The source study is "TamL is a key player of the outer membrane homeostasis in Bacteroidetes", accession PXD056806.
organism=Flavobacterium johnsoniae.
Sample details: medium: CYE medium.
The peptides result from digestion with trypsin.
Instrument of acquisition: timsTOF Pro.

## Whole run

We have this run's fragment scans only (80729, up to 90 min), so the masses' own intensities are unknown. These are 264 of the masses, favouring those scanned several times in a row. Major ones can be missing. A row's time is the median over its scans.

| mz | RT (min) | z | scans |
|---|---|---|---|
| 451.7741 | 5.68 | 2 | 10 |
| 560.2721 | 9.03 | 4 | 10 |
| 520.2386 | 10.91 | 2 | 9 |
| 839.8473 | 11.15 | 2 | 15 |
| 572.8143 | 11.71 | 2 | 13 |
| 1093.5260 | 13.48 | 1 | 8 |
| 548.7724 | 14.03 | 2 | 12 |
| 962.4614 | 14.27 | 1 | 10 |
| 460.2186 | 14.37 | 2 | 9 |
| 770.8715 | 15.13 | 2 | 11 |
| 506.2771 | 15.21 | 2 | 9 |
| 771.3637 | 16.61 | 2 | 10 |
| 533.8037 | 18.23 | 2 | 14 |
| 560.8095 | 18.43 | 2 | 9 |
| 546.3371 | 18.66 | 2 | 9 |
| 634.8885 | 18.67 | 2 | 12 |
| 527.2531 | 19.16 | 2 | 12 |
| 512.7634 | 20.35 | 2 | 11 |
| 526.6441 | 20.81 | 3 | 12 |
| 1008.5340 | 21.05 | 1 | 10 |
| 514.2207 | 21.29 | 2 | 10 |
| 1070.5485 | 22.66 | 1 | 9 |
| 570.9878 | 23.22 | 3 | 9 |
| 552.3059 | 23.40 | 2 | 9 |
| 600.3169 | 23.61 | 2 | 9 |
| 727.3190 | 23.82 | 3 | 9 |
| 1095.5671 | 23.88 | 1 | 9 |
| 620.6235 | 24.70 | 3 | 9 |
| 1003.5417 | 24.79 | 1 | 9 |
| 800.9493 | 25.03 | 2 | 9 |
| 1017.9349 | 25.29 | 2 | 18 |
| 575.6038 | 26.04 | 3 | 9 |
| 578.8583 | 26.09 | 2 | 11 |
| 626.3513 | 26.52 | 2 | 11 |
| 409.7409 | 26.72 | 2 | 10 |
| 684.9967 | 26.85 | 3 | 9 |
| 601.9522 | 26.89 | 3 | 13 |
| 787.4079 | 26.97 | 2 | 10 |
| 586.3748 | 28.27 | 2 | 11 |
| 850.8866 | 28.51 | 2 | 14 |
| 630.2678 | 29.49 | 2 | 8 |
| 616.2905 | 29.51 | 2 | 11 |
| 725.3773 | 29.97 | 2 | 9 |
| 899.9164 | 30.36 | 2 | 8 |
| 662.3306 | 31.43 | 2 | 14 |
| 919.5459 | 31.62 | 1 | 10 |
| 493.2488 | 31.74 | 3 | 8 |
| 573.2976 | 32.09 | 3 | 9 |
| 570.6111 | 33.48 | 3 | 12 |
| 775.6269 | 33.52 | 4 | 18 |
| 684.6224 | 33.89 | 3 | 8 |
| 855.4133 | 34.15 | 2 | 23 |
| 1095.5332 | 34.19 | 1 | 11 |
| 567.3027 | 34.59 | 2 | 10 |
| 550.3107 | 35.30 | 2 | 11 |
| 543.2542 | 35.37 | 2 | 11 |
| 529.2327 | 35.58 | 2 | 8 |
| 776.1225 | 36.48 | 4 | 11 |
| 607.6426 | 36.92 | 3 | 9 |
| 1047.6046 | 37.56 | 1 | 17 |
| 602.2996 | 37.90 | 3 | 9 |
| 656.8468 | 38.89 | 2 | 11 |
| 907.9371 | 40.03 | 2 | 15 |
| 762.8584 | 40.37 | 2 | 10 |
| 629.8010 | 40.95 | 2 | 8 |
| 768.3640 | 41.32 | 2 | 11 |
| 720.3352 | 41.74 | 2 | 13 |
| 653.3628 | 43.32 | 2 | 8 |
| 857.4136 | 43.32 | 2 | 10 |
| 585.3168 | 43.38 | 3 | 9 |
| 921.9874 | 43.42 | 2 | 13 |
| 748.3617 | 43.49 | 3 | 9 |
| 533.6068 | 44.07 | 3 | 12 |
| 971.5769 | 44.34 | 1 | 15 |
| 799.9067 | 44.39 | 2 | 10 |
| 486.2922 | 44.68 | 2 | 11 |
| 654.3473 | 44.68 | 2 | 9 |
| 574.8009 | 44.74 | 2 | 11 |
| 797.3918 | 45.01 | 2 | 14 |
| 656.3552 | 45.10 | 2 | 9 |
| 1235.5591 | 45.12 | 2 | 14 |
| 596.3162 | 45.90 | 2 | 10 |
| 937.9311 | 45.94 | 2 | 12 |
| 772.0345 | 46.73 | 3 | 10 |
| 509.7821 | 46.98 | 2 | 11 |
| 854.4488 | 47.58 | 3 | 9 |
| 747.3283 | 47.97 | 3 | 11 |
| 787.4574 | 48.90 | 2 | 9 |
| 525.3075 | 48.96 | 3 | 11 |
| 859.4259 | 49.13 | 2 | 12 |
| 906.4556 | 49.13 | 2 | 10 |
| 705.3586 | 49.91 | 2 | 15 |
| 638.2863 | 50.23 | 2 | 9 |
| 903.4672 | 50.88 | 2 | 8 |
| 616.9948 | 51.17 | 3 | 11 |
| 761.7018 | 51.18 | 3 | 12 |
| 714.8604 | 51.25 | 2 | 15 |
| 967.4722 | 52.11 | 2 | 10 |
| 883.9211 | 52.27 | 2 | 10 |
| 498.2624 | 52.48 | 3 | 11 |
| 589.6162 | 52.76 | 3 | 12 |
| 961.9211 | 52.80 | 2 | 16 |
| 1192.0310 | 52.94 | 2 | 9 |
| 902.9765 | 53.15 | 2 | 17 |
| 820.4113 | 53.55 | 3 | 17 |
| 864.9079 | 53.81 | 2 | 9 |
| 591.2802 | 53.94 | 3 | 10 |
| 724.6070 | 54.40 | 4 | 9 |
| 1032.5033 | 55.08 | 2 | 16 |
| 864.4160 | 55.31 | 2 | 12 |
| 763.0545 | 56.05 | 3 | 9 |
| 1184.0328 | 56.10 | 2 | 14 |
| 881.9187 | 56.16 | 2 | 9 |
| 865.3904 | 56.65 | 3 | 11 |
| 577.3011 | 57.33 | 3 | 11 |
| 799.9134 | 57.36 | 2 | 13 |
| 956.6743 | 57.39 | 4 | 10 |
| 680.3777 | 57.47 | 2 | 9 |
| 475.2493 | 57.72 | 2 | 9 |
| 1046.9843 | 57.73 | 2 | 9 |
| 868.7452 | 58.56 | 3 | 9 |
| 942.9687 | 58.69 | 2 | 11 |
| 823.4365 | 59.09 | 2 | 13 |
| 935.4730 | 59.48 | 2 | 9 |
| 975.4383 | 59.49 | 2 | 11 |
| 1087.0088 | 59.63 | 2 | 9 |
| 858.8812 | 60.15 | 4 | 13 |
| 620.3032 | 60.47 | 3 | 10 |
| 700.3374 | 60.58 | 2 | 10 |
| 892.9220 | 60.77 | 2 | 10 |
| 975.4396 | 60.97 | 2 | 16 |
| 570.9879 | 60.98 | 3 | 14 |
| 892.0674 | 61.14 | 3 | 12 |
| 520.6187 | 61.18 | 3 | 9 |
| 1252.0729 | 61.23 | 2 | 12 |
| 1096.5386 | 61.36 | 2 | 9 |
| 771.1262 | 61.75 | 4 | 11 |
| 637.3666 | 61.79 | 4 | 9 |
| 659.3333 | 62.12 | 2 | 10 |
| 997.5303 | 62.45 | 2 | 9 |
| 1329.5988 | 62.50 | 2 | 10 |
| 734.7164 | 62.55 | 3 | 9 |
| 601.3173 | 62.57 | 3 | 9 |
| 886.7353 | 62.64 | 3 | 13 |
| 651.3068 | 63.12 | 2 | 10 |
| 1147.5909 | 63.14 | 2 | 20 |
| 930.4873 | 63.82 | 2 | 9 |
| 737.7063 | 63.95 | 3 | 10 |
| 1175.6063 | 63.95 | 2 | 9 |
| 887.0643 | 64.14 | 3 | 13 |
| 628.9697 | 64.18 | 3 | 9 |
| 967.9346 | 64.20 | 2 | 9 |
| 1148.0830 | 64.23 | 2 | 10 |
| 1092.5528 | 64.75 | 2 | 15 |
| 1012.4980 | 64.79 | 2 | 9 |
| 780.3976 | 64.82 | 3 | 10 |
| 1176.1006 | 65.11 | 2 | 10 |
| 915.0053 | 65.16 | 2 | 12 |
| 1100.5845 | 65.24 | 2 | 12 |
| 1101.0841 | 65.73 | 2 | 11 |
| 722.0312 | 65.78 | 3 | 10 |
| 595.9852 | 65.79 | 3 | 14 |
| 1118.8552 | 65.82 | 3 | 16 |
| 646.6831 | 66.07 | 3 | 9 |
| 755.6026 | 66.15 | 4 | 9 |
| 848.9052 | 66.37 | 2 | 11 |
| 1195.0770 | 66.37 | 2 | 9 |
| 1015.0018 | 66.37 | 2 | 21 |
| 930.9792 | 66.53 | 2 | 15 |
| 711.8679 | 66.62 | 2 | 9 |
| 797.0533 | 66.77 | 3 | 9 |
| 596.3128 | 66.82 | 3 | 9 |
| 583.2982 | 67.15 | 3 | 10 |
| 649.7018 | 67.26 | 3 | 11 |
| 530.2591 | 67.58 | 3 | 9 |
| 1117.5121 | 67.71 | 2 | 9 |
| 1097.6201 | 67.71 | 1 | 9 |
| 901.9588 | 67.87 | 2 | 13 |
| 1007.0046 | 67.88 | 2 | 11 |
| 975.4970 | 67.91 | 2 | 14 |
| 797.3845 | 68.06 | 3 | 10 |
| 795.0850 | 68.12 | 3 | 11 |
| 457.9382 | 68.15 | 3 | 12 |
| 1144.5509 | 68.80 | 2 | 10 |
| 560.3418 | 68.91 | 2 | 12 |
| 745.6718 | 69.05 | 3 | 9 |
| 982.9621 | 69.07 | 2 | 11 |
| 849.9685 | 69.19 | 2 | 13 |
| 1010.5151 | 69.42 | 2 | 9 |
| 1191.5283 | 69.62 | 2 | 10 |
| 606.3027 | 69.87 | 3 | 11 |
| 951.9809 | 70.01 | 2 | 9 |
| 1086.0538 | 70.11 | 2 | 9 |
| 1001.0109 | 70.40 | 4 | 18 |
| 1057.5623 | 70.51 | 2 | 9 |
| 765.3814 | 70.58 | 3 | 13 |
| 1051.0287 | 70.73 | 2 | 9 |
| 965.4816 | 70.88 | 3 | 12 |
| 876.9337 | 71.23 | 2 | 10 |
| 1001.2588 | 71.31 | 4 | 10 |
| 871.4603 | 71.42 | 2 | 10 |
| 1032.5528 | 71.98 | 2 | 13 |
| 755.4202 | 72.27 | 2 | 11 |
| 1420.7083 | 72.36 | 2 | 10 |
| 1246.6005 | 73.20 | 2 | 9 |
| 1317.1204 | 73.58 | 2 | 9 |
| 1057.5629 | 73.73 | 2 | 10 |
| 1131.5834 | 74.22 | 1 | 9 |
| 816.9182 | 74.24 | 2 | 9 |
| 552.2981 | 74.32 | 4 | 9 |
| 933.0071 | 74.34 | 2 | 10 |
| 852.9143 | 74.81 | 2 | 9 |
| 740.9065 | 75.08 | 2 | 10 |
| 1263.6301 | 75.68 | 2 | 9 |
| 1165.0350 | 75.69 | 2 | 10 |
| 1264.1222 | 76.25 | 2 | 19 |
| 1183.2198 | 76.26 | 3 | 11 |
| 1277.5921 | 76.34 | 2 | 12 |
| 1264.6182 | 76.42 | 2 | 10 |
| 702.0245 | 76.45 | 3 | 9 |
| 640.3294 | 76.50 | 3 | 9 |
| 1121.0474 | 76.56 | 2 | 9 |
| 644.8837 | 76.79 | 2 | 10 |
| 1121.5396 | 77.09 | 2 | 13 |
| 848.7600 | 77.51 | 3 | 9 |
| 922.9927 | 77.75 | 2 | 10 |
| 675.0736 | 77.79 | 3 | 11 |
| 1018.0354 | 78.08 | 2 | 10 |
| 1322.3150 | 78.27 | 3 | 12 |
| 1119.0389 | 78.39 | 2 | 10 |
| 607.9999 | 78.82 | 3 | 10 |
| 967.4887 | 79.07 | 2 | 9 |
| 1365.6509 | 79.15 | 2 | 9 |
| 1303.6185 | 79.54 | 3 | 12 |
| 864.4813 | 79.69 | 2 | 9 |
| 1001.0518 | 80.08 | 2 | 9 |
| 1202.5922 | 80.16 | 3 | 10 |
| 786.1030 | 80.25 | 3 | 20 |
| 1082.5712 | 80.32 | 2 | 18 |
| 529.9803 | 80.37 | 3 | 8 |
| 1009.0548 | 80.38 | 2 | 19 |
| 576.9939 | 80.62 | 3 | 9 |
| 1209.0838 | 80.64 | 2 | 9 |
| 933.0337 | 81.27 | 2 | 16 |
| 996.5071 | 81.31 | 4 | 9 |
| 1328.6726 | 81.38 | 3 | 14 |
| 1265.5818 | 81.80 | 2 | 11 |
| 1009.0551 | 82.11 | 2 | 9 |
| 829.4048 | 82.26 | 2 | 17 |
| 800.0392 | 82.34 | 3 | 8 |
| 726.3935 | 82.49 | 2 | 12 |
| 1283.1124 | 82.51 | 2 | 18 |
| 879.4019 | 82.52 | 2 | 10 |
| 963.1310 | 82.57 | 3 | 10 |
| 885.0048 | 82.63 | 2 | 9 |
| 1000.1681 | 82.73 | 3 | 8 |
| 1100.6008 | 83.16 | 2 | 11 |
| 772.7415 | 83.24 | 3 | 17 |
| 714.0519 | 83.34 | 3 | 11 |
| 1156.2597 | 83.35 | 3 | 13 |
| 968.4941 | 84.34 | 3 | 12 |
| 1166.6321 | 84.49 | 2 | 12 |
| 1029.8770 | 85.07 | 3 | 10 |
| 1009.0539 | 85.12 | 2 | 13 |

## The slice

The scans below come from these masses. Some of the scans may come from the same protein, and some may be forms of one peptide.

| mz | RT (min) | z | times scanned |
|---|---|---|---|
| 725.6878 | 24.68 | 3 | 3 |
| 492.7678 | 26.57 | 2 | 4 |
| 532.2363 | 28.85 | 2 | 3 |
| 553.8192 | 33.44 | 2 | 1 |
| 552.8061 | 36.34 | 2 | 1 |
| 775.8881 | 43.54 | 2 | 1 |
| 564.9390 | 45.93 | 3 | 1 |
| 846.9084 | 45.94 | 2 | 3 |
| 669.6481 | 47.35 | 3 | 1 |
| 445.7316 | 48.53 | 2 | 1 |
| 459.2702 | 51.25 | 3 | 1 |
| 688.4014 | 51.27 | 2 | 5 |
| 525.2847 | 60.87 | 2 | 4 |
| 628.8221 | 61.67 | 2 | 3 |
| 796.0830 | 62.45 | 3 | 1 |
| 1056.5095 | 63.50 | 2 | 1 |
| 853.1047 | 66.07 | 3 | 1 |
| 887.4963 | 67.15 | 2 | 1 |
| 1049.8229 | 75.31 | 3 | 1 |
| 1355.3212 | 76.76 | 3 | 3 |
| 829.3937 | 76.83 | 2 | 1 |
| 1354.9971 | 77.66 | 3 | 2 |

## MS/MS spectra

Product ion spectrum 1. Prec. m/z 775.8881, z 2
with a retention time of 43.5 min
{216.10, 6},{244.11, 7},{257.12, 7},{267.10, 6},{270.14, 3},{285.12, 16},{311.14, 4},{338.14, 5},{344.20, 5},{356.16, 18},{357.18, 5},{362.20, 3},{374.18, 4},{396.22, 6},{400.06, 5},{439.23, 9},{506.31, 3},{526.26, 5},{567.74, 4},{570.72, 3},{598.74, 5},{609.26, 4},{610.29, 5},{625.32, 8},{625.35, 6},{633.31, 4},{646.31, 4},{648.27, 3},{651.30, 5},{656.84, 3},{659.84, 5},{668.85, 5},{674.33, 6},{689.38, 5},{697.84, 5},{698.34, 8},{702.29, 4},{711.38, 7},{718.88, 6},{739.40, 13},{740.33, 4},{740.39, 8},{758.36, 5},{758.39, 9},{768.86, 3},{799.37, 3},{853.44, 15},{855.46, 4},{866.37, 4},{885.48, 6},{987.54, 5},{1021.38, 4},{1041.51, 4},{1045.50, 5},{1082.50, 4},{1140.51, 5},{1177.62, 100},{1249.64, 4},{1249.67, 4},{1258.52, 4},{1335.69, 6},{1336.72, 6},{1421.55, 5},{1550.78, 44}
Best match: NTSAPNLNLTYQSK, 90%
Annotation:
{216.10, 6} b2,{244.11, 7} ?,{257.12, 7} ?,{267.10, 6} ?,{270.14, 3} ?,{285.12, 16} b3-H2O,{311.14, 4} ?,{338.14, 5} ?,{344.20, 5} ?,{356.16, 18} b4-H2O,{357.18, 5} TSAP internal,{362.20, 3} y3,{374.18, 4} ?,{396.22, 6} APNL internal,{400.06, 5} ?,{439.23, 9} PNLN internal,{506.31, 3} ?,{526.26, 5} ?,{567.74, 4} ?,{570.72, 3} ?,{598.74, 5} ?,{609.26, 4} ?,{610.29, 5} ?,{625.32, 8} ?,{625.35, 6} ?,{633.31, 4} ?,{646.31, 4} ?,{648.27, 3} ?,{651.30, 5} ?,{656.84, 3} ?,{659.84, 5} y12-NH3++,{668.85, 5} ?,{674.33, 6} ?,{689.38, 5} ?,{697.84, 5} ?,{698.34, 8} b7,{702.29, 4} ?,{711.38, 7} ?,{718.88, 6} y13++,{739.40, 13} y6,{740.33, 4} ?,{740.39, 8} ?,{758.36, 5} ?,{758.39, 9} ?,{768.86, 3} ?,{799.37, 3} ?,{853.44, 15} y7,{855.46, 4} ?,{866.37, 4} ?,{885.48, 6} ?,{987.54, 5} ?,{1021.38, 4} ?,{1041.51, 4} ?,{1045.50, 5} ?,{1082.50, 4} ?,{1140.51, 5} ?,{1177.62, 100} y10,{1249.64, 4} ?,{1249.67, 4} ?,{1258.52, 4} ?,{1335.69, 6} y12,{1336.72, 6} ?,{1421.55, 5} ?,{1550.78, 44} p

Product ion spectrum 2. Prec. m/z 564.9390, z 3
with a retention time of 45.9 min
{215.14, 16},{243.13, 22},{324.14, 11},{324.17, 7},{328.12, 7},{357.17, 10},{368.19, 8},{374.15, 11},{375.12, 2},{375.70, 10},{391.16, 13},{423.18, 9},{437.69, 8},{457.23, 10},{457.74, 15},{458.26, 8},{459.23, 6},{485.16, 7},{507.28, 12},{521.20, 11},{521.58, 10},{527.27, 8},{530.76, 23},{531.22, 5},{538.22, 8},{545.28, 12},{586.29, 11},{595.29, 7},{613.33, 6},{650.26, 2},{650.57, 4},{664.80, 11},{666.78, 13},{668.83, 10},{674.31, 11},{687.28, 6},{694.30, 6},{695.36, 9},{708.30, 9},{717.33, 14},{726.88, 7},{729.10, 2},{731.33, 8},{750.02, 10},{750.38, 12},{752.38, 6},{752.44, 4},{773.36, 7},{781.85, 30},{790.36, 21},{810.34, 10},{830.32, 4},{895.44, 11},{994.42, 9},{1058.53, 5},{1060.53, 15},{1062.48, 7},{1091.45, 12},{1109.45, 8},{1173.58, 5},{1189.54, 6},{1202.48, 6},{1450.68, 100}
Best match: LENFEFYHHDITK, 99%
Annotation:
{215.14, 16} a2,{243.13, 22} b2,{324.14, 11} ?,{324.17, 7} ?,{328.12, 7} ?,{357.17, 10} b3,{368.19, 8} ?,{374.15, 11} ?,{375.12, 2} ?,{375.70, 10} y6++,{391.16, 13} ?,{423.18, 9} ?,{437.69, 8} ?,{457.23, 10} y7++,{457.74, 15} ?,{458.26, 8} y4-H2O,{459.23, 6} ?,{485.16, 7} ?,{507.28, 12} ?,{521.20, 11} ?,{521.58, 10} ?,{527.27, 8} ?,{530.76, 23} y8++,{531.22, 5} ?,{538.22, 8} ?,{545.28, 12} ?,{586.29, 11} y9-H2O++,{595.29, 7} y9++,{613.33, 6} y5,{650.26, 2} ?,{650.57, 4} ?,{664.80, 11} ?,{666.78, 13} b10++,{668.83, 10} y10++,{674.31, 11} ?,{687.28, 6} ?,{694.30, 6} ?,{695.36, 9} ?,{708.30, 9} ?,{717.33, 14} y11-NH3++,{726.88, 7} ?,{729.10, 2} ?,{731.33, 8} ?,{750.02, 10} ?,{750.38, 12} y6,{752.38, 6} ?,{752.44, 4} ?,{773.36, 7} ?,{781.85, 30} y12-NH3++,{790.36, 21} y12++,{810.34, 10} ?,{830.32, 4} ?,{895.44, 11} y7-H2O,{994.42, 9} ?,{1058.53, 5} ?,{1060.53, 15} y8,{1062.48, 7} b8-H2O,{1091.45, 12} ?,{1109.45, 8} ?,{1173.58, 5} ?,{1189.54, 6} y9,{1202.48, 6} ?,{1450.68, 100} y11

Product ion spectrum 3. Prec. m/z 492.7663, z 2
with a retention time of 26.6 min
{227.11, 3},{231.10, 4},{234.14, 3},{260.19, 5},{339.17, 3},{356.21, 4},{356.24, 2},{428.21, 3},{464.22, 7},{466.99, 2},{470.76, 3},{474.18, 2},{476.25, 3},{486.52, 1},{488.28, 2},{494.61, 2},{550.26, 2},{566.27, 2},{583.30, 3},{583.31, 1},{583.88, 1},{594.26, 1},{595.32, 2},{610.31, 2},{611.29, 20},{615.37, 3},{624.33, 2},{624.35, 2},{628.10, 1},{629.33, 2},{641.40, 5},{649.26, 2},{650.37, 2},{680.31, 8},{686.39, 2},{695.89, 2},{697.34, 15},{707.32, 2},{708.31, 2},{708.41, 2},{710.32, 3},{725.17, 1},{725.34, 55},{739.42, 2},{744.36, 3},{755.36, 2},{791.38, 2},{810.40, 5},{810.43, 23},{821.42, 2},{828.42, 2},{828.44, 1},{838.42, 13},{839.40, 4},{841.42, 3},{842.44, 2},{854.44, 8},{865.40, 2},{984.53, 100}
Best match: RSYGFNIK, 95%
Annotation:
{227.11, 3} b2-NH3,{231.10, 4} ?,{234.14, 3} ?,{260.19, 5} y2,{339.17, 3} ?,{356.21, 4} ?,{356.24, 2} ?,{428.21, 3} ?,{464.22, 7} b4,{466.99, 2} ?,{470.76, 3} ?,{474.18, 2} ?,{476.25, 3} ?,{486.52, 1} ?,{488.28, 2} ?,{494.61, 2} ?,{550.26, 2} ?,{566.27, 2} ?,{583.30, 3} a5,{583.31, 1} ?,{583.88, 1} ?,{594.26, 1} b5-NH3,{595.32, 2} ?,{610.31, 2} ?,{611.29, 20} b5,{615.37, 3} ?,{624.33, 2} ?,{624.35, 2} ?,{628.10, 1} ?,{629.33, 2} ?,{641.40, 5} ?,{649.26, 2} ?,{650.37, 2} ?,{680.31, 8} ?,{686.39, 2} ?,{695.89, 2} ?,{697.34, 15} a6,{707.32, 2} b6-H2O,{708.31, 2} b6-NH3,{708.41, 2} ?,{710.32, 3} ?,{725.17, 1} ?,{725.34, 55} b6,{739.42, 2} ?,{744.36, 3} ?,{755.36, 2} ?,{791.38, 2} ?,{810.40, 5} y7-H2O,{810.43, 23} a7,{821.42, 2} ?,{828.42, 2} y7,{828.44, 1} ?,{838.42, 13} b7,{839.40, 4} ?,{841.42, 3} ?,{842.44, 2} ?,{854.44, 8} ?,{865.40, 2} ?,{984.53, 100} p

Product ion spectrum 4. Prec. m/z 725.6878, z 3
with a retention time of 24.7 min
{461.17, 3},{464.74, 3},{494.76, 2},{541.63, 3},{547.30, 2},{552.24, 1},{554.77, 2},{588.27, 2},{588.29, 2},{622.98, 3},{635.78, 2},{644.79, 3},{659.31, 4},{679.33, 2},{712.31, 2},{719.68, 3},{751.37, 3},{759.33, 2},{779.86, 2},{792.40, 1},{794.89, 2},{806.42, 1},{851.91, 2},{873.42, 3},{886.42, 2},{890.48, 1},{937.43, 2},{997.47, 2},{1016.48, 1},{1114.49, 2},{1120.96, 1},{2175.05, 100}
Best match: GTDANKGDKEGNTPLMAAASAR, 90%
Annotation:
{461.17, 3} ?,{464.74, 3} ?,{494.76, 2} y10++,{541.63, 3} ?,{547.30, 2} ?,{552.24, 1} ?,{554.77, 2} ?,{588.27, 2} ?,{588.29, 2} ?,{622.98, 3} ?,{635.78, 2} ?,{644.79, 3} b13++,{659.31, 4} ?,{679.33, 2} ?,{712.31, 2} ?,{719.68, 3} p-H2O+++,{751.37, 3} ?,{759.33, 2} b8,{779.86, 2} ?,{792.40, 1} ?,{794.89, 2} y16++,{806.42, 1} ?,{851.91, 2} ?,{873.42, 3} ?,{886.42, 2} b18++,{890.48, 1} ?,{937.43, 2} ?,{997.47, 2} ?,{1016.48, 1} ?,{1114.49, 2} ?,{1120.96, 1} ?,{2175.05, 100} p

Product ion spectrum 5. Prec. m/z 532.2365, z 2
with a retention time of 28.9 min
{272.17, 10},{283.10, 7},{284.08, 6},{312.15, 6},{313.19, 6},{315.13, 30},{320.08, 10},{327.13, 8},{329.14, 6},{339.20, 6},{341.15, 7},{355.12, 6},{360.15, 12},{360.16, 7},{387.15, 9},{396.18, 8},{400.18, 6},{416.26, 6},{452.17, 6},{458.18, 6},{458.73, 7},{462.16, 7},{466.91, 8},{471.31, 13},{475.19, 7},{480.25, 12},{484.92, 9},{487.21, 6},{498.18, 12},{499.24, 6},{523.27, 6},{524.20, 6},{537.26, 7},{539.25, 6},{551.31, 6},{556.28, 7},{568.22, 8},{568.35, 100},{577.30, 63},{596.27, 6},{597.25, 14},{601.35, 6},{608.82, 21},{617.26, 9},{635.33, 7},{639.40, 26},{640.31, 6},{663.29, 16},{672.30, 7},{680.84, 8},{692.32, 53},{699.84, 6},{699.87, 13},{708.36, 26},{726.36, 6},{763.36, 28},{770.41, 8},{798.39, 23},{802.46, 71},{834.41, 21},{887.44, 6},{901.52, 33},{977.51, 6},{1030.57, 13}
Best match: DNAADPFDAK, 99%
Annotation:
{272.17, 10} ?,{283.10, 7} b3-H2O,{284.08, 6} b3-NH3,{312.15, 6} ?,{313.19, 6} ?,{315.13, 30} ?,{320.08, 10} ?,{327.13, 8} ?,{329.14, 6} ?,{339.20, 6} ?,{341.15, 7} ?,{355.12, 6} b4-NH3,{360.15, 12} ?,{360.16, 7} ?,{387.15, 9} ?,{396.18, 8} ?,{400.18, 6} ?,{416.26, 6} ?,{452.17, 6} ?,{458.18, 6} ?,{458.73, 7} ?,{462.16, 7} ?,{466.91, 8} ?,{471.31, 13} ?,{475.19, 7} ?,{480.25, 12} y4,{484.92, 9} ?,{487.21, 6} ?,{498.18, 12} ?,{499.24, 6} ?,{523.27, 6} ?,{524.20, 6} ?,{537.26, 7} ?,{539.25, 6} ?,{551.31, 6} ?,{556.28, 7} ?,{568.22, 8} ?,{568.35, 100} ?,{577.30, 63} y5,{596.27, 6} ?,{597.25, 14} ?,{601.35, 6} ?,{608.82, 21} ?,{617.26, 9} ?,{635.33, 7} ?,{639.40, 26} ?,{640.31, 6} ?,{663.29, 16} ?,{672.30, 7} ?,{680.84, 8} ?,{692.32, 53} y6,{699.84, 6} ?,{699.87, 13} ?,{708.36, 26} ?,{726.36, 6} ?,{763.36, 28} y7,{770.41, 8} ?,{798.39, 23} ?,{802.46, 71} ?,{834.41, 21} y8,{887.44, 6} ?,{901.52, 33} ?,{977.51, 6} ?,{1030.57, 13} ?

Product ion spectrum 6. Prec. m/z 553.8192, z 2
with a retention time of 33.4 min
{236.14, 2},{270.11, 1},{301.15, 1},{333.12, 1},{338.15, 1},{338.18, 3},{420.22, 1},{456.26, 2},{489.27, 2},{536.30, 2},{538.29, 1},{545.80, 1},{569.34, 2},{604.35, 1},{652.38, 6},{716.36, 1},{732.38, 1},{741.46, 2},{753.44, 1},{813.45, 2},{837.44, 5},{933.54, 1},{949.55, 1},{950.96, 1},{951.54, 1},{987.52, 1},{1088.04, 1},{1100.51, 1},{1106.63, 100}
Best match: LRADITVYR, 90%
Annotation:
{236.14, 2} ?,{270.11, 1} ?,{301.15, 1} ?,{333.12, 1} ?,{338.15, 1} ?,{338.18, 3} y2,{420.22, 1} ?,{456.26, 2} b4,{489.27, 2} ?,{536.30, 2} ?,{538.29, 1} y4,{545.80, 1} ?,{569.34, 2} b5,{604.35, 1} ?,{652.38, 6} b6-H2O,{716.36, 1} ?,{732.38, 1} ?,{741.46, 2} ?,{753.44, 1} ?,{813.45, 2} ?,{837.44, 5} y7,{933.54, 1} ?,{949.55, 1} ?,{950.96, 1} ?,{951.54, 1} ?,{987.52, 1} ?,{1088.04, 1} ?,{1100.51, 1} ?,{1106.63, 100} p

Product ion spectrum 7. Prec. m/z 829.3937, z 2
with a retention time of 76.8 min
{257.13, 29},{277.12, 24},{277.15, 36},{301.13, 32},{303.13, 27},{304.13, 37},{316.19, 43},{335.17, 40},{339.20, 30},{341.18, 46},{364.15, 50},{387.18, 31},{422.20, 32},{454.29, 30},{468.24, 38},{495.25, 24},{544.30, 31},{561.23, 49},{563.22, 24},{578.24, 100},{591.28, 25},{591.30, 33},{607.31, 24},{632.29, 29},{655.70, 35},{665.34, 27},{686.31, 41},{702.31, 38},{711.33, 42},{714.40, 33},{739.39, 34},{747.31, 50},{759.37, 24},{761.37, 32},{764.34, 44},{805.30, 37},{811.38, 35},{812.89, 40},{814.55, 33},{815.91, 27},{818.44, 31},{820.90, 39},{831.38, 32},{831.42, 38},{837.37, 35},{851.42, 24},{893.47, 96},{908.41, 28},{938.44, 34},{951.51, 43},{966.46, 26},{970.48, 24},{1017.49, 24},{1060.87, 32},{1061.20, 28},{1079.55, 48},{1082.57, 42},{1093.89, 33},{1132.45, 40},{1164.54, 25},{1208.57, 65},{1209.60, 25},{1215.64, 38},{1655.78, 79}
Best match: TNSFEWGIDLNFSK, 90%
Annotation:
{257.13, 29} ?,{277.12, 24} ?,{277.15, 36} ?,{301.13, 32} ?,{303.13, 27} b3,{304.13, 37} ?,{316.19, 43} ?,{335.17, 40} ?,{339.20, 30} ?,{341.18, 46} ?,{364.15, 50} ?,{387.18, 31} ?,{422.20, 32} ?,{454.29, 30} ?,{468.24, 38} ?,{495.25, 24} y4,{544.30, 31} ?,{561.23, 49} b5-H2O,{563.22, 24} ?,{578.24, 100} ?,{591.28, 25} ?,{591.30, 33} ?,{607.31, 24} ?,{632.29, 29} ?,{655.70, 35} ?,{665.34, 27} ?,{686.31, 41} ?,{702.31, 38} ?,{711.33, 42} ?,{714.40, 33} ?,{739.39, 34} ?,{747.31, 50} b6-H2O,{759.37, 24} ?,{761.37, 32} ?,{764.34, 44} ?,{805.30, 37} b7-NH3,{811.38, 35} ?,{812.89, 40} ?,{814.55, 33} ?,{815.91, 27} ?,{818.44, 31} y7-H2O,{820.90, 39} p-NH3++,{831.38, 32} ?,{831.42, 38} ?,{837.37, 35} ?,{851.42, 24} ?,{893.47, 96} y8,{908.41, 28} ?,{938.44, 34} ?,{951.51, 43} ?,{966.46, 26} ?,{970.48, 24} ?,{1017.49, 24} ?,{1060.87, 32} ?,{1061.20, 28} ?,{1079.55, 48} y9,{1082.57, 42} ?,{1093.89, 33} ?,{1132.45, 40} ?,{1164.54, 25} ?,{1208.57, 65} y10,{1209.60, 25} ?,{1215.64, 38} ?,{1655.78, 79} ?

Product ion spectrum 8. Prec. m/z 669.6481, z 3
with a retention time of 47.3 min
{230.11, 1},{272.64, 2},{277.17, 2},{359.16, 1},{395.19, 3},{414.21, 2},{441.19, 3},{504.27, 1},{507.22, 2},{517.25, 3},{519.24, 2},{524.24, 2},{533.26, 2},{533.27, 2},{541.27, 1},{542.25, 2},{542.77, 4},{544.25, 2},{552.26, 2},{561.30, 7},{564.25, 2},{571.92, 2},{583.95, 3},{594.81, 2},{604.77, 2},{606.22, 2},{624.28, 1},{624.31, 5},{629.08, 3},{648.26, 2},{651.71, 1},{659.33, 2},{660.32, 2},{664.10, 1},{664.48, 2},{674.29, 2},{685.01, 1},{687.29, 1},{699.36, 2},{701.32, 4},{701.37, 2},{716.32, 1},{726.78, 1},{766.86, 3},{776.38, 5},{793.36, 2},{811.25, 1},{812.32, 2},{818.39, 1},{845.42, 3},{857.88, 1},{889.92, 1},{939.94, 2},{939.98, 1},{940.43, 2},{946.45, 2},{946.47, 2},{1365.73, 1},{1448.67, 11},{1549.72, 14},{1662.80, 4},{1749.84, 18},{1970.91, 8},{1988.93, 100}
Best match: QESITMAYHTFHGVETR, 99%
Annotation:
{230.11, 1} a2,{272.64, 2} ?,{277.17, 2} ?,{359.16, 1} ?,{395.19, 3} ?,{414.21, 2} y7-H2O++,{441.19, 3} b4-NH3,{504.27, 1} y4,{507.22, 2} ?,{517.25, 3} ?,{519.24, 2} ?,{524.24, 2} ?,{533.26, 2} ?,{533.27, 2} ?,{541.27, 1} b5-H2O,{542.25, 2} b5-NH3,{542.77, 4} ?,{544.25, 2} ?,{552.26, 2} ?,{561.30, 7} y5,{564.25, 2} ?,{571.92, 2} ?,{583.95, 3} y15+++,{594.81, 2} ?,{604.77, 2} ?,{606.22, 2} ?,{624.28, 1} ?,{624.31, 5} ?,{629.08, 3} ?,{648.26, 2} ?,{651.71, 1} ?,{659.33, 2} y11++,{660.32, 2} ?,{664.10, 1} ?,{664.48, 2} ?,{674.29, 2} ?,{685.01, 1} ?,{687.29, 1} ?,{699.36, 2} ?,{701.32, 4} ?,{701.37, 2} ?,{716.32, 1} y12-NH3++,{726.78, 1} ?,{766.86, 3} y13-NH3++,{776.38, 5} ?,{793.36, 2} b14-NH3++,{811.25, 1} ?,{812.32, 2} ?,{818.39, 1} ?,{845.42, 3} y7,{857.88, 1} b15-NH3++,{889.92, 1} ?,{939.94, 2} y16++,{939.98, 1} ?,{940.43, 2} ?,{946.45, 2} ?,{946.47, 2} y8,{1365.73, 1} ?,{1448.67, 11} y12,{1549.72, 14} y13,{1662.80, 4} y14,{1749.84, 18} y15,{1970.91, 8} ?,{1988.93, 100} ?

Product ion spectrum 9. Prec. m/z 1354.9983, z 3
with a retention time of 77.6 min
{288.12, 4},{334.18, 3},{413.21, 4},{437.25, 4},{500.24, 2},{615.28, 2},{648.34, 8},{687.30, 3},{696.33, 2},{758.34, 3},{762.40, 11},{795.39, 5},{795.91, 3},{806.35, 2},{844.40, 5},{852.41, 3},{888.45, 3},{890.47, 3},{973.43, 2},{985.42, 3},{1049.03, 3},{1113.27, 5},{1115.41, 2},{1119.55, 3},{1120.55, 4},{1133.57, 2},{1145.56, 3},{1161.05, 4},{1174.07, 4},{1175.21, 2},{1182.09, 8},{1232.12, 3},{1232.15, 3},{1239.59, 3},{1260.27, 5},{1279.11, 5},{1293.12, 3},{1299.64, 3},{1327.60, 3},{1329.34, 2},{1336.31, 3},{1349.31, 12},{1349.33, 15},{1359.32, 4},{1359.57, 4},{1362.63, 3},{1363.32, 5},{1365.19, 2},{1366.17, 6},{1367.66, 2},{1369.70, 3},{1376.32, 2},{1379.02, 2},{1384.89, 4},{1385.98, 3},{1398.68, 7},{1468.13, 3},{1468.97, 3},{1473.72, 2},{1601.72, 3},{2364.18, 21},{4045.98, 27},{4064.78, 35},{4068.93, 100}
Best match: AQAAASDPNFNIQSWVPTAGYVANGVVNTGTAQNPNYVR, 90%
Annotation:
{288.12, 4} ?,{334.18, 3} ?,{413.21, 4} b5,{437.25, 4} y3,{500.24, 2} b6,{615.28, 2} b7,{648.34, 8} y5,{687.30, 3} ?,{696.33, 2} ?,{758.34, 3} ?,{762.40, 11} y6,{795.39, 5} y15++,{795.91, 3} ?,{806.35, 2} ?,{844.40, 5} ?,{852.41, 3} y16++,{888.45, 3} ?,{890.47, 3} ?,{973.43, 2} b10,{985.42, 3} ?,{1049.03, 3} ?,{1113.27, 5} ?,{1115.41, 2} ?,{1119.55, 3} y10,{1120.55, 4} y10 isotope,{1133.57, 2} y22++,{1145.56, 3} ?,{1161.05, 4} ?,{1174.07, 4} ?,{1175.21, 2} ?,{1182.09, 8} y23++,{1232.12, 3} ?,{1232.15, 3} ?,{1239.59, 3} ?,{1260.27, 5} ?,{1279.11, 5} ?,{1293.12, 3} ?,{1299.64, 3} ?,{1327.60, 3} ?,{1329.34, 2} ?,{1336.31, 3} ?,{1349.31, 12} p-NH3+++,{1349.33, 15} ?,{1359.32, 4} ?,{1359.57, 4} ?,{1362.63, 3} ?,{1363.32, 5} ?,{1365.19, 2} ?,{1366.17, 6} ?,{1367.66, 2} ?,{1369.70, 3} ?,{1376.32, 2} ?,{1379.02, 2} ?,{1384.89, 4} ?,{1385.98, 3} ?,{1398.68, 7} ?,{1468.13, 3} ?,{1468.97, 3} ?,{1473.72, 2} ?,{1601.72, 3} b15,{2364.18, 21} ?,{4045.98, 27} ?,{4064.78, 35} ?,{4068.93, 100} ?

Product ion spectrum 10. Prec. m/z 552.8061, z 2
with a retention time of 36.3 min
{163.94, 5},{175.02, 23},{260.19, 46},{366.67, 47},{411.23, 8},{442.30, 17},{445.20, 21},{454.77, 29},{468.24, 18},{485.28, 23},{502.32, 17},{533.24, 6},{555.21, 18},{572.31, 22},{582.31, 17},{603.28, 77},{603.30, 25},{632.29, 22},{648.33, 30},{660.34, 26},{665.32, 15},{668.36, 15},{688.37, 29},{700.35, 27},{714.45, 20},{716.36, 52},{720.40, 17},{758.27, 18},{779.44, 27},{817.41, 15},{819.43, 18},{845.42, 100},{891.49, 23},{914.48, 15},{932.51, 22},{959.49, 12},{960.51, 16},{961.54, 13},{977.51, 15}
Best match: GRYPEIELK, 90%
Annotation:
{163.94, 5} ?,{175.02, 23} ?,{260.19, 46} y2,{366.67, 47} ?,{411.23, 8} ?,{442.30, 17} ?,{445.20, 21} ?,{454.77, 29} ?,{468.24, 18} ?,{485.28, 23} ?,{502.32, 17} y4,{533.24, 6} ?,{555.21, 18} ?,{572.31, 22} ?,{582.31, 17} PEIEL internal,{603.28, 77} b5,{603.30, 25} ?,{632.29, 22} ?,{648.33, 30} ?,{660.34, 26} ?,{665.32, 15} ?,{668.36, 15} ?,{688.37, 29} a6,{700.35, 27} ?,{714.45, 20} ?,{716.36, 52} b6,{720.40, 17} ?,{758.27, 18} ?,{779.44, 27} ?,{817.41, 15} a7,{819.43, 18} ?,{845.42, 100} b7,{891.49, 23} y7,{914.48, 15} ?,{932.51, 22} ?,{959.49, 12} ?,{960.51, 16} ?,{961.54, 13} ?,{977.51, 15} ?

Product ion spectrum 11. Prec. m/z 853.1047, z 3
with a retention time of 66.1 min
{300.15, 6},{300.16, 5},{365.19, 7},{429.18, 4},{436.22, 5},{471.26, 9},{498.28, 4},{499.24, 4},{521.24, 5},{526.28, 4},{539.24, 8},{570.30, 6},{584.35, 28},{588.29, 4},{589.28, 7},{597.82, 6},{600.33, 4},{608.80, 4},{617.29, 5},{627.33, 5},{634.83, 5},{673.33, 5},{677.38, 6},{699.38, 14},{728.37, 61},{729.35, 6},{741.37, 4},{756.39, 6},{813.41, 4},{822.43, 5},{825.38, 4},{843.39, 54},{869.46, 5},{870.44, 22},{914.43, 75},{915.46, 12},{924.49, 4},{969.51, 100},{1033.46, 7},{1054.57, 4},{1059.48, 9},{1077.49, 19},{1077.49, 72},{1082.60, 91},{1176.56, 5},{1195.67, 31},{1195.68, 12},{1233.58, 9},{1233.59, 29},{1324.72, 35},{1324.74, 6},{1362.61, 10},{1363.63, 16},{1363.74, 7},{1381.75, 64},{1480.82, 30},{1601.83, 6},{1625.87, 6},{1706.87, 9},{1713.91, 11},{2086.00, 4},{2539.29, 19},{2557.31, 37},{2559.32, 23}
Best match: unidentified

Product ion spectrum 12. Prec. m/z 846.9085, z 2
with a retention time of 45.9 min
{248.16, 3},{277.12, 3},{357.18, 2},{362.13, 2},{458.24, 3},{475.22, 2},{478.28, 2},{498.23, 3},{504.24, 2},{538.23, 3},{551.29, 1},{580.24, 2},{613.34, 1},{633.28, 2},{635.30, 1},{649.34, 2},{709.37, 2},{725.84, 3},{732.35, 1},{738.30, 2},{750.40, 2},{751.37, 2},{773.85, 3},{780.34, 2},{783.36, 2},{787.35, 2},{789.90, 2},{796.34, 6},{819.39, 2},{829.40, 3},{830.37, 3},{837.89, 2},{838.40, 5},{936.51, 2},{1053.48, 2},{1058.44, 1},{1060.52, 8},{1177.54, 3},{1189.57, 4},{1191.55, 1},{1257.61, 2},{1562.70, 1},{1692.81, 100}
Same neutral mass as scan 2, in a different charge state and at about the same time. Shared peaks include scan 2's b3, y5, y6 and y8.
Best match: LENFEFYHHDITK, 99%
Annotation:
{248.16, 3} y2,{277.12, 3} ?,{357.18, 2} b3,{362.13, 2} ?,{458.24, 3} ?,{475.22, 2} ?,{478.28, 2} ?,{498.23, 3} ?,{504.24, 2} b4,{538.23, 3} ?,{551.29, 1} ?,{580.24, 2} ?,{613.34, 1} y5,{633.28, 2} b5,{635.30, 1} ?,{649.34, 2} ?,{709.37, 2} ?,{725.84, 3} y11++,{732.35, 1} ?,{738.30, 2} ?,{750.40, 2} y6,{751.37, 2} ?,{773.85, 3} b12++,{780.34, 2} b6,{783.36, 2} ?,{787.35, 2} ?,{789.90, 2} ?,{796.34, 6} ?,{819.39, 2} ?,{829.40, 3} ?,{830.37, 3} ?,{837.89, 2} p-H2O++,{838.40, 5} p-NH3++,{936.51, 2} ?,{1053.48, 2} ?,{1058.44, 1} ?,{1060.52, 8} y8,{1177.54, 3} ?,{1189.57, 4} y9,{1191.55, 1} ?,{1257.61, 2} ?,{1562.70, 1} y12-NH3,{1692.81, 100} p

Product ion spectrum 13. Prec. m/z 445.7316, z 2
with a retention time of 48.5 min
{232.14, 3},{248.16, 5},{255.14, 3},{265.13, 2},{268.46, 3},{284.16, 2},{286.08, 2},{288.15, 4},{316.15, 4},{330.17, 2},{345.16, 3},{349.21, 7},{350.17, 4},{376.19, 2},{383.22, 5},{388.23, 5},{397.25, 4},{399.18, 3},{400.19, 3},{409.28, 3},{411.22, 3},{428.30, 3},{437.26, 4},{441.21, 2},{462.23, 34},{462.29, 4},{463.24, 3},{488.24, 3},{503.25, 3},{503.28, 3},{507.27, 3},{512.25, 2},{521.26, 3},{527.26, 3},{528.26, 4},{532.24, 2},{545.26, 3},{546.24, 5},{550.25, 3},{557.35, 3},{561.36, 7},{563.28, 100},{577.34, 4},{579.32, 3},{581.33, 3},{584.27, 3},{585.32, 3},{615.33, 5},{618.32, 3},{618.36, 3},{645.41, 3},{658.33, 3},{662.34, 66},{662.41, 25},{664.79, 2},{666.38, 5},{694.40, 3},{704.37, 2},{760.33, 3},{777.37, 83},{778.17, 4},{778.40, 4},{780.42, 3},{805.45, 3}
Best match: LDVTTEGR, 99%
Annotation:
{232.14, 3} y2,{248.16, 5} ?,{255.14, 3} ?,{265.13, 2} ?,{268.46, 3} ?,{284.16, 2} ?,{286.08, 2} ?,{288.15, 4} ?,{316.15, 4} DVT internal,{330.17, 2} ?,{345.16, 3} ?,{349.21, 7} ?,{350.17, 4} ?,{376.19, 2} ?,{383.22, 5} ?,{388.23, 5} ?,{397.25, 4} ?,{399.18, 3} ?,{400.19, 3} ?,{409.28, 3} ?,{411.22, 3} b4-H2O,{428.30, 3} ?,{437.26, 4} ?,{441.21, 2} ?,{462.23, 34} y4,{462.29, 4} ?,{463.24, 3} ?,{488.24, 3} ?,{503.25, 3} ?,{503.28, 3} ?,{507.27, 3} ?,{512.25, 2} ?,{521.26, 3} ?,{527.26, 3} ?,{528.26, 4} ?,{532.24, 2} ?,{545.26, 3} y5-H2O,{546.24, 5} ?,{550.25, 3} ?,{557.35, 3} ?,{561.36, 7} ?,{563.28, 100} y5,{577.34, 4} ?,{579.32, 3} ?,{581.33, 3} ?,{584.27, 3} ?,{585.32, 3} ?,{615.33, 5} ?,{618.32, 3} ?,{618.36, 3} ?,{645.41, 3} ?,{658.33, 3} ?,{662.34, 66} y6,{662.41, 25} ?,{664.79, 2} ?,{666.38, 5} ?,{694.40, 3} ?,{704.37, 2} ?,{760.33, 3} ?,{777.37, 83} y7,{778.17, 4} ?,{778.40, 4} ?,{780.42, 3} ?,{805.45, 3} ?

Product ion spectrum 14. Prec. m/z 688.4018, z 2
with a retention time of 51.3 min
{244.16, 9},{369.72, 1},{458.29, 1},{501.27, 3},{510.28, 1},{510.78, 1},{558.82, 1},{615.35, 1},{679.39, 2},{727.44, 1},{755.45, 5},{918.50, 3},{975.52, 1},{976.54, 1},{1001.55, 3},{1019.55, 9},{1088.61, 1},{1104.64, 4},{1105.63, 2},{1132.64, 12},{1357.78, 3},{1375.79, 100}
Best match: LREVSLGYTIPK, 90%
Annotation:
{244.16, 9} y2,{369.72, 1} ?,{458.29, 1} y4,{501.27, 3} b9-H2O++,{510.28, 1} b9++,{510.78, 1} b9++ isotope,{558.82, 1} ?,{615.35, 1} b11++,{679.39, 2} p-H2O++,{727.44, 1} a7,{755.45, 5} b7,{918.50, 3} b8,{975.52, 1} ?,{976.54, 1} ?,{1001.55, 3} b9-H2O,{1019.55, 9} b9,{1088.61, 1} y10-H2O,{1104.64, 4} a10,{1105.63, 2} ?,{1132.64, 12} b10,{1357.78, 3} ?,{1375.79, 100} p

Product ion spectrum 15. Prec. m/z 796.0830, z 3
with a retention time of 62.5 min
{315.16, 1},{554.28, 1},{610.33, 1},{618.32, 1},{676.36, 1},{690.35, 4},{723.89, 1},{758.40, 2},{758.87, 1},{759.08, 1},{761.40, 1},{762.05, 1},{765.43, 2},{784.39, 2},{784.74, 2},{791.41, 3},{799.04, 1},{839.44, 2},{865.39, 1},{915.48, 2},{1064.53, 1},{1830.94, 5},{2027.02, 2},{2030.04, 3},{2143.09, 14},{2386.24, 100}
Best match: NKNSIISLHPDINTYTISEAR, 45%; or NKNSILSLHPDINTYTISEAR, 45%
Annotation (first sequence):
{315.16, 1} ?,{554.28, 1} ?,{610.33, 1} b11++,{618.32, 1} ?,{676.36, 1} y6,{690.35, 4} y12++,{723.89, 1} b13++,{758.40, 2} ?,{758.87, 1} y13++,{759.08, 1} ?,{761.40, 1} ?,{762.05, 1} ?,{765.43, 2} ?,{784.39, 2} ?,{784.74, 2} ?,{791.41, 3} ?,{799.04, 1} ?,{839.44, 2} y7,{865.39, 1} ?,{915.48, 2} y16++,{1064.53, 1} ?,{1830.94, 5} ?,{2027.02, 2} ?,{2030.04, 3} y18,{2143.09, 14} ?,{2386.24, 100} p

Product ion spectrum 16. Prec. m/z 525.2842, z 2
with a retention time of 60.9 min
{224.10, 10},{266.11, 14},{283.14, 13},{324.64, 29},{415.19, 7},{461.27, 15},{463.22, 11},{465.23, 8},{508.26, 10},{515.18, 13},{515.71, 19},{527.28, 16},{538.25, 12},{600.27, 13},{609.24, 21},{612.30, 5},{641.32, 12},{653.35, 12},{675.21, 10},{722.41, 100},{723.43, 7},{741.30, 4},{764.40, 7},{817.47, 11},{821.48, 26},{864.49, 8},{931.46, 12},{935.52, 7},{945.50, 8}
Best match: NNVSIDFLK, 99%
Annotation:
{224.10, 10} ?,{266.11, 14} ?,{283.14, 13} ?,{324.64, 29} ?,{415.19, 7} b4,{461.27, 15} ?,{463.22, 11} SIDF internal,{465.23, 8} ?,{508.26, 10} ?,{515.18, 13} ?,{515.71, 19} ?,{527.28, 16} ?,{538.25, 12} ?,{600.27, 13} ?,{609.24, 21} ?,{612.30, 5} ?,{641.32, 12} ?,{653.35, 12} ?,{675.21, 10} ?,{722.41, 100} y6,{723.43, 7} ?,{741.30, 4} ?,{764.40, 7} ?,{817.47, 11} ?,{821.48, 26} y7,{864.49, 8} ?,{931.46, 12} ?,{935.52, 7} y8,{945.50, 8} ?

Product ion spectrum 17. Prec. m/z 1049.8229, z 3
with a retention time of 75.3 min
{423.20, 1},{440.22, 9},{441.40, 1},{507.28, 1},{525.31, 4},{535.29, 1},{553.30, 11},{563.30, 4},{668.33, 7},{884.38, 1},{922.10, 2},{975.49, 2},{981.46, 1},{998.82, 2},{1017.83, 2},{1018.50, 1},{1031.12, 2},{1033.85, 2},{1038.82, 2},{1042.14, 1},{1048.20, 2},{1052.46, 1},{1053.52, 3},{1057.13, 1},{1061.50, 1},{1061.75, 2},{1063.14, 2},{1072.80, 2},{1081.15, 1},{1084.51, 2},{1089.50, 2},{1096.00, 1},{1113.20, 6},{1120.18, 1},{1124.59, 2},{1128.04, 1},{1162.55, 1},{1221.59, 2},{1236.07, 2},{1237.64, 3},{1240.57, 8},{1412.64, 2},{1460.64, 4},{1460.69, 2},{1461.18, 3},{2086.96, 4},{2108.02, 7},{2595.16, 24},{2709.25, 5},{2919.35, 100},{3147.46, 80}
Best match: DLPNIDPESMYTSGNGQGFEYGSLPFRR, 90%
Annotation:
{423.20, 1} ?,{440.22, 9} b4,{441.40, 1} ?,{507.28, 1} ?,{525.31, 4} ?,{535.29, 1} b5-H2O,{553.30, 11} b5,{563.30, 4} ?,{668.33, 7} b6,{884.38, 1} ?,{922.10, 2} ?,{975.49, 2} ?,{981.46, 1} b9,{998.82, 2} ?,{1017.83, 2} ?,{1018.50, 1} y18++,{1031.12, 2} ?,{1033.85, 2} ?,{1038.82, 2} ?,{1042.14, 1} ?,{1048.20, 2} ?,{1052.46, 1} ?,{1053.52, 3} ?,{1057.13, 1} ?,{1061.50, 1} ?,{1061.75, 2} ?,{1063.14, 2} ?,{1072.80, 2} ?,{1081.15, 1} ?,{1084.51, 2} ?,{1089.50, 2} ?,{1096.00, 1} ?,{1113.20, 6} ?,{1120.18, 1} ?,{1124.59, 2} y9,{1128.04, 1} ?,{1162.55, 1} ?,{1221.59, 2} ?,{1236.07, 2} ?,{1237.64, 3} ?,{1240.57, 8} y22++,{1412.64, 2} ?,{1460.64, 4} ?,{1460.69, 2} ?,{1461.18, 3} ?,{2086.96, 4} ?,{2108.02, 7} ?,{2595.16, 24} y23,{2709.25, 5} ?,{2919.35, 100} y26,{3147.46, 80} p

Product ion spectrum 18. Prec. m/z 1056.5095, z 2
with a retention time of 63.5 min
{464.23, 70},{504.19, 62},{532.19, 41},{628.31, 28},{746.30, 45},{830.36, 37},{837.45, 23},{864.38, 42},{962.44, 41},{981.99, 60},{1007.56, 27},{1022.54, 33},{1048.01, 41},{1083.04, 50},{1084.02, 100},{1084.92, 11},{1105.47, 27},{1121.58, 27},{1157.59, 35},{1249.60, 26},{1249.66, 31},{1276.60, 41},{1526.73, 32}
Best match: TESGEM(+15.99)IVGANGLPLYTDTK, 90%
Annotation:
{464.23, 70} y4,{504.19, 62} b5,{532.19, 41} ?,{628.31, 28} ?,{746.30, 45} b7-H2O,{830.36, 37} ?,{837.45, 23} y7,{864.38, 42} ?,{962.44, 41} ?,{981.99, 60} ?,{1007.56, 27} y9,{1022.54, 33} ?,{1048.01, 41} p-NH3++,{1083.04, 50} ?,{1084.02, 100} ?,{1084.92, 11} ?,{1105.47, 27} b11,{1121.58, 27} y10,{1157.59, 35} ?,{1249.60, 26} ?,{1249.66, 31} y12,{1276.60, 41} ?,{1526.73, 32} ?

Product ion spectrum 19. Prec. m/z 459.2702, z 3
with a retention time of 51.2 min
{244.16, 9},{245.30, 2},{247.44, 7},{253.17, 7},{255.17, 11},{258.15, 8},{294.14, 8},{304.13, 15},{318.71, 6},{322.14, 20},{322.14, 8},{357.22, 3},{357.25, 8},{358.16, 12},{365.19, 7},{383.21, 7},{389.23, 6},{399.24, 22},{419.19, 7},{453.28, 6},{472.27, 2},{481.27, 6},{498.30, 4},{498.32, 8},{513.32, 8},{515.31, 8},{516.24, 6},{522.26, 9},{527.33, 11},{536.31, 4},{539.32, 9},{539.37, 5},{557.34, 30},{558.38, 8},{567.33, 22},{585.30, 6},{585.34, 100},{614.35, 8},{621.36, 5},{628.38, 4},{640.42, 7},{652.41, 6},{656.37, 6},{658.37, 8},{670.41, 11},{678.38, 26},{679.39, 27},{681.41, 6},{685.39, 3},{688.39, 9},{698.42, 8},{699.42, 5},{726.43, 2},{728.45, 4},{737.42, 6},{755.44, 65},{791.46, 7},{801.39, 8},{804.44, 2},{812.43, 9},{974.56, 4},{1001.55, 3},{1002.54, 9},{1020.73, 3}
Best match: LREVSLGYTIPK, 99%
Annotation:
{244.16, 9} y2,{245.30, 2} ?,{247.44, 7} ?,{253.17, 7} b2-NH3,{255.17, 11} ?,{258.15, 8} SLG internal,{294.14, 8} ?,{304.13, 15} ?,{318.71, 6} ?,{322.14, 20} ?,{322.14, 8} ?,{357.22, 3} ?,{357.25, 8} y3,{358.16, 12} ?,{365.19, 7} ?,{383.21, 7} ?,{389.23, 6} ?,{399.24, 22} b3,{419.19, 7} ?,{453.28, 6} ?,{472.27, 2} ?,{481.27, 6} ?,{498.30, 4} b4,{498.32, 8} ?,{513.32, 8} ?,{515.31, 8} ?,{516.24, 6} ?,{522.26, 9} ?,{527.33, 11} ?,{536.31, 4} ?,{539.32, 9} ?,{539.37, 5} ?,{557.34, 30} a5,{558.38, 8} ?,{567.33, 22} b5-H2O,{585.30, 6} ?,{585.34, 100} b5,{614.35, 8} ?,{621.36, 5} y5,{628.38, 4} ?,{640.42, 7} ?,{652.41, 6} ?,{656.37, 6} ?,{658.37, 8} ?,{670.41, 11} ?,{678.38, 26} y6,{679.39, 27} ?,{681.41, 6} ?,{685.39, 3} ?,{688.39, 9} ?,{698.42, 8} b6,{699.42, 5} ?,{726.43, 2} ?,{728.45, 4} ?,{737.42, 6} b7-H2O,{755.44, 65} b7,{791.46, 7} y7,{801.39, 8} ?,{804.44, 2} ?,{812.43, 9} ?,{974.56, 4} ?,{1001.55, 3} b9-H2O,{1002.54, 9} b9-NH3,{1020.73, 3} ?

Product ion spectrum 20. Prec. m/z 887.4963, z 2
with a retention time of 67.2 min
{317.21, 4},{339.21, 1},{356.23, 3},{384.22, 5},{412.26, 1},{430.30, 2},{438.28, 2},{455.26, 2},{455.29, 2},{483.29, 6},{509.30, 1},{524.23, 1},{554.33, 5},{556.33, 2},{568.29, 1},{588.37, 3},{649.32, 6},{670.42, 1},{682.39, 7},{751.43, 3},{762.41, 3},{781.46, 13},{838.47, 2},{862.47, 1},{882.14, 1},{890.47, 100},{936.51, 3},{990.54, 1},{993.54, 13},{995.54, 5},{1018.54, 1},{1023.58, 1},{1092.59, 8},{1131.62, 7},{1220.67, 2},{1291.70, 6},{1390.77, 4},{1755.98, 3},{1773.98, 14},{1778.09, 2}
Best match: AGAAIVAQVGGQYGTIIGK, 99%
Annotation:
{317.21, 4} y3,{339.21, 1} ?,{356.23, 3} ?,{384.22, 5} b5,{412.26, 1} IVAQ internal,{430.30, 2} y4,{438.28, 2} ?,{455.26, 2} ?,{455.29, 2} a6,{483.29, 6} b6,{509.30, 1} ?,{524.23, 1} ?,{554.33, 5} b7,{556.33, 2} ?,{568.29, 1} ?,{588.37, 3} y6,{649.32, 6} ?,{670.42, 1} ?,{682.39, 7} b8,{751.43, 3} y7,{762.41, 3} ?,{781.46, 13} b9,{838.47, 2} b10,{862.47, 1} y8-NH3,{882.14, 1} ?,{890.47, 100} ?,{936.51, 3} y9,{990.54, 1} ?,{993.54, 13} y10,{995.54, 5} ?,{1018.54, 1} ?,{1023.58, 1} b12,{1092.59, 8} y11,{1131.62, 7} ?,{1220.67, 2} y12,{1291.70, 6} y13,{1390.77, 4} y14,{1755.98, 3} ?,{1773.98, 14} p,{1778.09, 2} ?

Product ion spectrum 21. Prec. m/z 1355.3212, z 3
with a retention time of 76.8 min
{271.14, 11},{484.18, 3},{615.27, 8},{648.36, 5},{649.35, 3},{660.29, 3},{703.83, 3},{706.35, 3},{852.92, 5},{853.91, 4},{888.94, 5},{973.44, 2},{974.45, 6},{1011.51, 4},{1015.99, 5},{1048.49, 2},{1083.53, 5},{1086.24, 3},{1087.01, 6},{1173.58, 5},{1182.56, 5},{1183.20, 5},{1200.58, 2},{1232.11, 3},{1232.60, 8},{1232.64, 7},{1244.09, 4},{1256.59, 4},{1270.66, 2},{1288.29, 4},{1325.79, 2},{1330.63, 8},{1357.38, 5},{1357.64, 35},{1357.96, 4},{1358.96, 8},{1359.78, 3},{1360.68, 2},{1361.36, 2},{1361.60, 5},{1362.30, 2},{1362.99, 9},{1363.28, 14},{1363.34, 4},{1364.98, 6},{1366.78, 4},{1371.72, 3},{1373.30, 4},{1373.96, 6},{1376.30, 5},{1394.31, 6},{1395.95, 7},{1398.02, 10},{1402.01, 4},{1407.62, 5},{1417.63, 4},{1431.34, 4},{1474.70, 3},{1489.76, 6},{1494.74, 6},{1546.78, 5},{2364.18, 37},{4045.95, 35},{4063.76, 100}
Best match: unassigned

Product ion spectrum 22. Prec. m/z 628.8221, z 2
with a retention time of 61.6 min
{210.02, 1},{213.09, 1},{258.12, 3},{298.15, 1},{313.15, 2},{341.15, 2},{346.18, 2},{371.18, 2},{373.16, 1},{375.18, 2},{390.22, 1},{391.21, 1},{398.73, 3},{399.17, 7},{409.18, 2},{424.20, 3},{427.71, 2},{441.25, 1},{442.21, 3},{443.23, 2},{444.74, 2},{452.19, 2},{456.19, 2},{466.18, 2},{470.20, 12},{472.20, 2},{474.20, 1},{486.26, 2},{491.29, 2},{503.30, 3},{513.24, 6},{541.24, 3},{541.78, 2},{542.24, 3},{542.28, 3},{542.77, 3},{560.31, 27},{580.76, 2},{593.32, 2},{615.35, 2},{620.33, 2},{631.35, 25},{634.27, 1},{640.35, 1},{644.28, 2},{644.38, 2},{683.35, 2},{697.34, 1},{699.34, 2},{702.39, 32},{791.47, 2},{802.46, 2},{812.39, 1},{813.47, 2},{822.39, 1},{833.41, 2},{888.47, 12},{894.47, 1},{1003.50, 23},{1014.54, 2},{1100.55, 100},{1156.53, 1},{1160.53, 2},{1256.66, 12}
Best match: GVPDWAAGLTNR, 99%
Annotation:
{210.02, 1} ?,{213.09, 1} PD internal,{258.12, 3} ?,{298.15, 1} ?,{313.15, 2} ?,{341.15, 2} ?,{346.18, 2} ?,{371.18, 2} ?,{373.16, 1} ?,{375.18, 2} ?,{390.22, 1} ?,{391.21, 1} ?,{398.73, 3} ?,{399.17, 7} PDW internal,{409.18, 2} ?,{424.20, 3} ?,{427.71, 2} ?,{441.25, 1} ?,{442.21, 3} ?,{443.23, 2} ?,{444.74, 2} y8++,{452.19, 2} ?,{456.19, 2} ?,{466.18, 2} ?,{470.20, 12} PDWA internal,{472.20, 2} ?,{474.20, 1} ?,{486.26, 2} y4-NH3,{491.29, 2} ?,{503.30, 3} y4,{513.24, 6} ?,{541.24, 3} PDWAA internal,{541.78, 2} y10-H2O++,{542.24, 3} ?,{542.28, 3} ?,{542.77, 3} ?,{560.31, 27} y5,{580.76, 2} ?,{593.32, 2} ?,{615.35, 2} ?,{620.33, 2} ?,{631.35, 25} y6,{634.27, 1} ?,{640.35, 1} ?,{644.28, 2} ?,{644.38, 2} ?,{683.35, 2} ?,{697.34, 1} b7,{699.34, 2} ?,{702.39, 32} y7,{791.47, 2} ?,{802.46, 2} ?,{812.39, 1} ?,{813.47, 2} ?,{822.39, 1} ?,{833.41, 2} ?,{888.47, 12} y8,{894.47, 1} ?,{1003.50, 23} y9,{1014.54, 2} ?,{1100.55, 100} y10,{1156.53, 1} ?,{1160.53, 2} ?,{1256.66, 12} ?

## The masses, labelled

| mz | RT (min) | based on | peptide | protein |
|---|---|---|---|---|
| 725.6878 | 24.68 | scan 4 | GTDANKGDKEGNTPLMAAASAR | Ankyrin (A5FCJ6) |
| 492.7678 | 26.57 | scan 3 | RSYGFNIK | TonB-linked outer membrane protein, SusC/RagA family (A0A1M5IDF3) |
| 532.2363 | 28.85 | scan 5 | DNAADPFDAK | Ankyrin (A5FCJ6) |
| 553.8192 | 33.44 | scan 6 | LRADITVYR | TonB-linked outer membrane protein, SusC/RagA family (A0A1M5IDF3) |
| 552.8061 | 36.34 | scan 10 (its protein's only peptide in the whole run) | GRYPEIELK | ABC-type Fe3+-hydroxamate transport system, substrate-binding protein (A0A1M5NMP6) (rests on one peptide) |
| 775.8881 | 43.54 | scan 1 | NTSAPNLNLTYQSK | TonB-linked outer membrane protein, SusC/RagA family (A0A1M5IDF3) |
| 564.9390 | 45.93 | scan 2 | LENFEFYHHDITK | UDP-glucuronate decarboxylase (A5FL45) |
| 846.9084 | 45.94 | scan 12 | LENFEFYHHDITK | UDP-glucuronate decarboxylase (A5FL45) |
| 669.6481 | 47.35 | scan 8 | QESITMAYHTFHGVETR | UDP-glucuronate decarboxylase (A5FL45) |
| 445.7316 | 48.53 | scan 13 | LDVTTEGR | TonB-linked outer membrane protein, SusC/RagA family (A0A1M5IDF3) |
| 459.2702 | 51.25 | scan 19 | LREVSLGYTIPK | TonB-linked outer membrane protein, SusC/RagA family (A0A1M5IDF3) |
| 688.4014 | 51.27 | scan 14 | LREVSLGYTIPK | TonB-linked outer membrane protein, SusC/RagA family (A0A1M5IDF3) |
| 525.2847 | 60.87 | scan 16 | NNVSIDFLK | Ankyrin (A5FCJ6) |
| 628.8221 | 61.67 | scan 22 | GVPDWAAGLTNR | TonB-linked outer membrane protein, SusC/RagA family (A0A1M5IDF3) |
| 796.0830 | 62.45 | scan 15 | NKNSIISLHPDINTYTISEAR (I or L uncertain) | TonB-linked outer membrane protein, SusC/RagA family (A0A1M5IDF3) |
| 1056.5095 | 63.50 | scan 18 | TESGEM(+15.99)IVGANGLPLYTDTK | TonB-linked outer membrane protein, SusC/RagA family (A0A1M5IDF3) |
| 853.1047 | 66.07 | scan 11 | unknown | - |
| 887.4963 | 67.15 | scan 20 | AGAAIVAQVGGQYGTIIGK | TonB-linked outer membrane protein, SusC/RagA family (A0A1M5IDF3) |
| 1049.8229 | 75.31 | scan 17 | DLPNIDPESMYTSGNGQGFEYGSLPFRR | TonB-linked outer membrane protein, SusC/RagA family (A0A1M5IDF3) |
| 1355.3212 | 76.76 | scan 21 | unknown | - |
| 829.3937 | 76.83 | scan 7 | TNSFEWGIDLNFSK | TonB-linked outer membrane protein, SusC/RagA family (A0A1M5IDF3) |
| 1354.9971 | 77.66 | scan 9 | AQAAASDPNFNIQSWVPTAGYVANGVVNTGTAQNPNYVR | TonB-linked outer membrane protein, SusC/RagA family (A0A1M5IDF3) |

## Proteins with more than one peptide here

- Scans 1, 3, 6, 7, 9, 13, 14, 15, 17, 18, 19, 20 and 22: 12 peptides of TonB-linked outer membrane protein, SusC/RagA family (SAMN05444388_10231, A0A1M5IDF3). These scans cover residues 690-703, 719-727, 771-805, 807-825, 830-849, 855-866, 900-907, 915-953, 984-995 and 1021-1055 of its 1058 residues.
- Scans 2, 8 and 12: 2 peptides of UDP-glucuronate decarboxylase (Fjoh_1037, A5FL45). These scans cover residues 48-60 and 153-169 of its 327 residues.
- Scans 4, 5 and 16: 3 peptides of Ankyrin (Fjoh_4067, A5FCJ6). These scans cover residues 284-305, 377-386 and 487-495 of its 495 residues.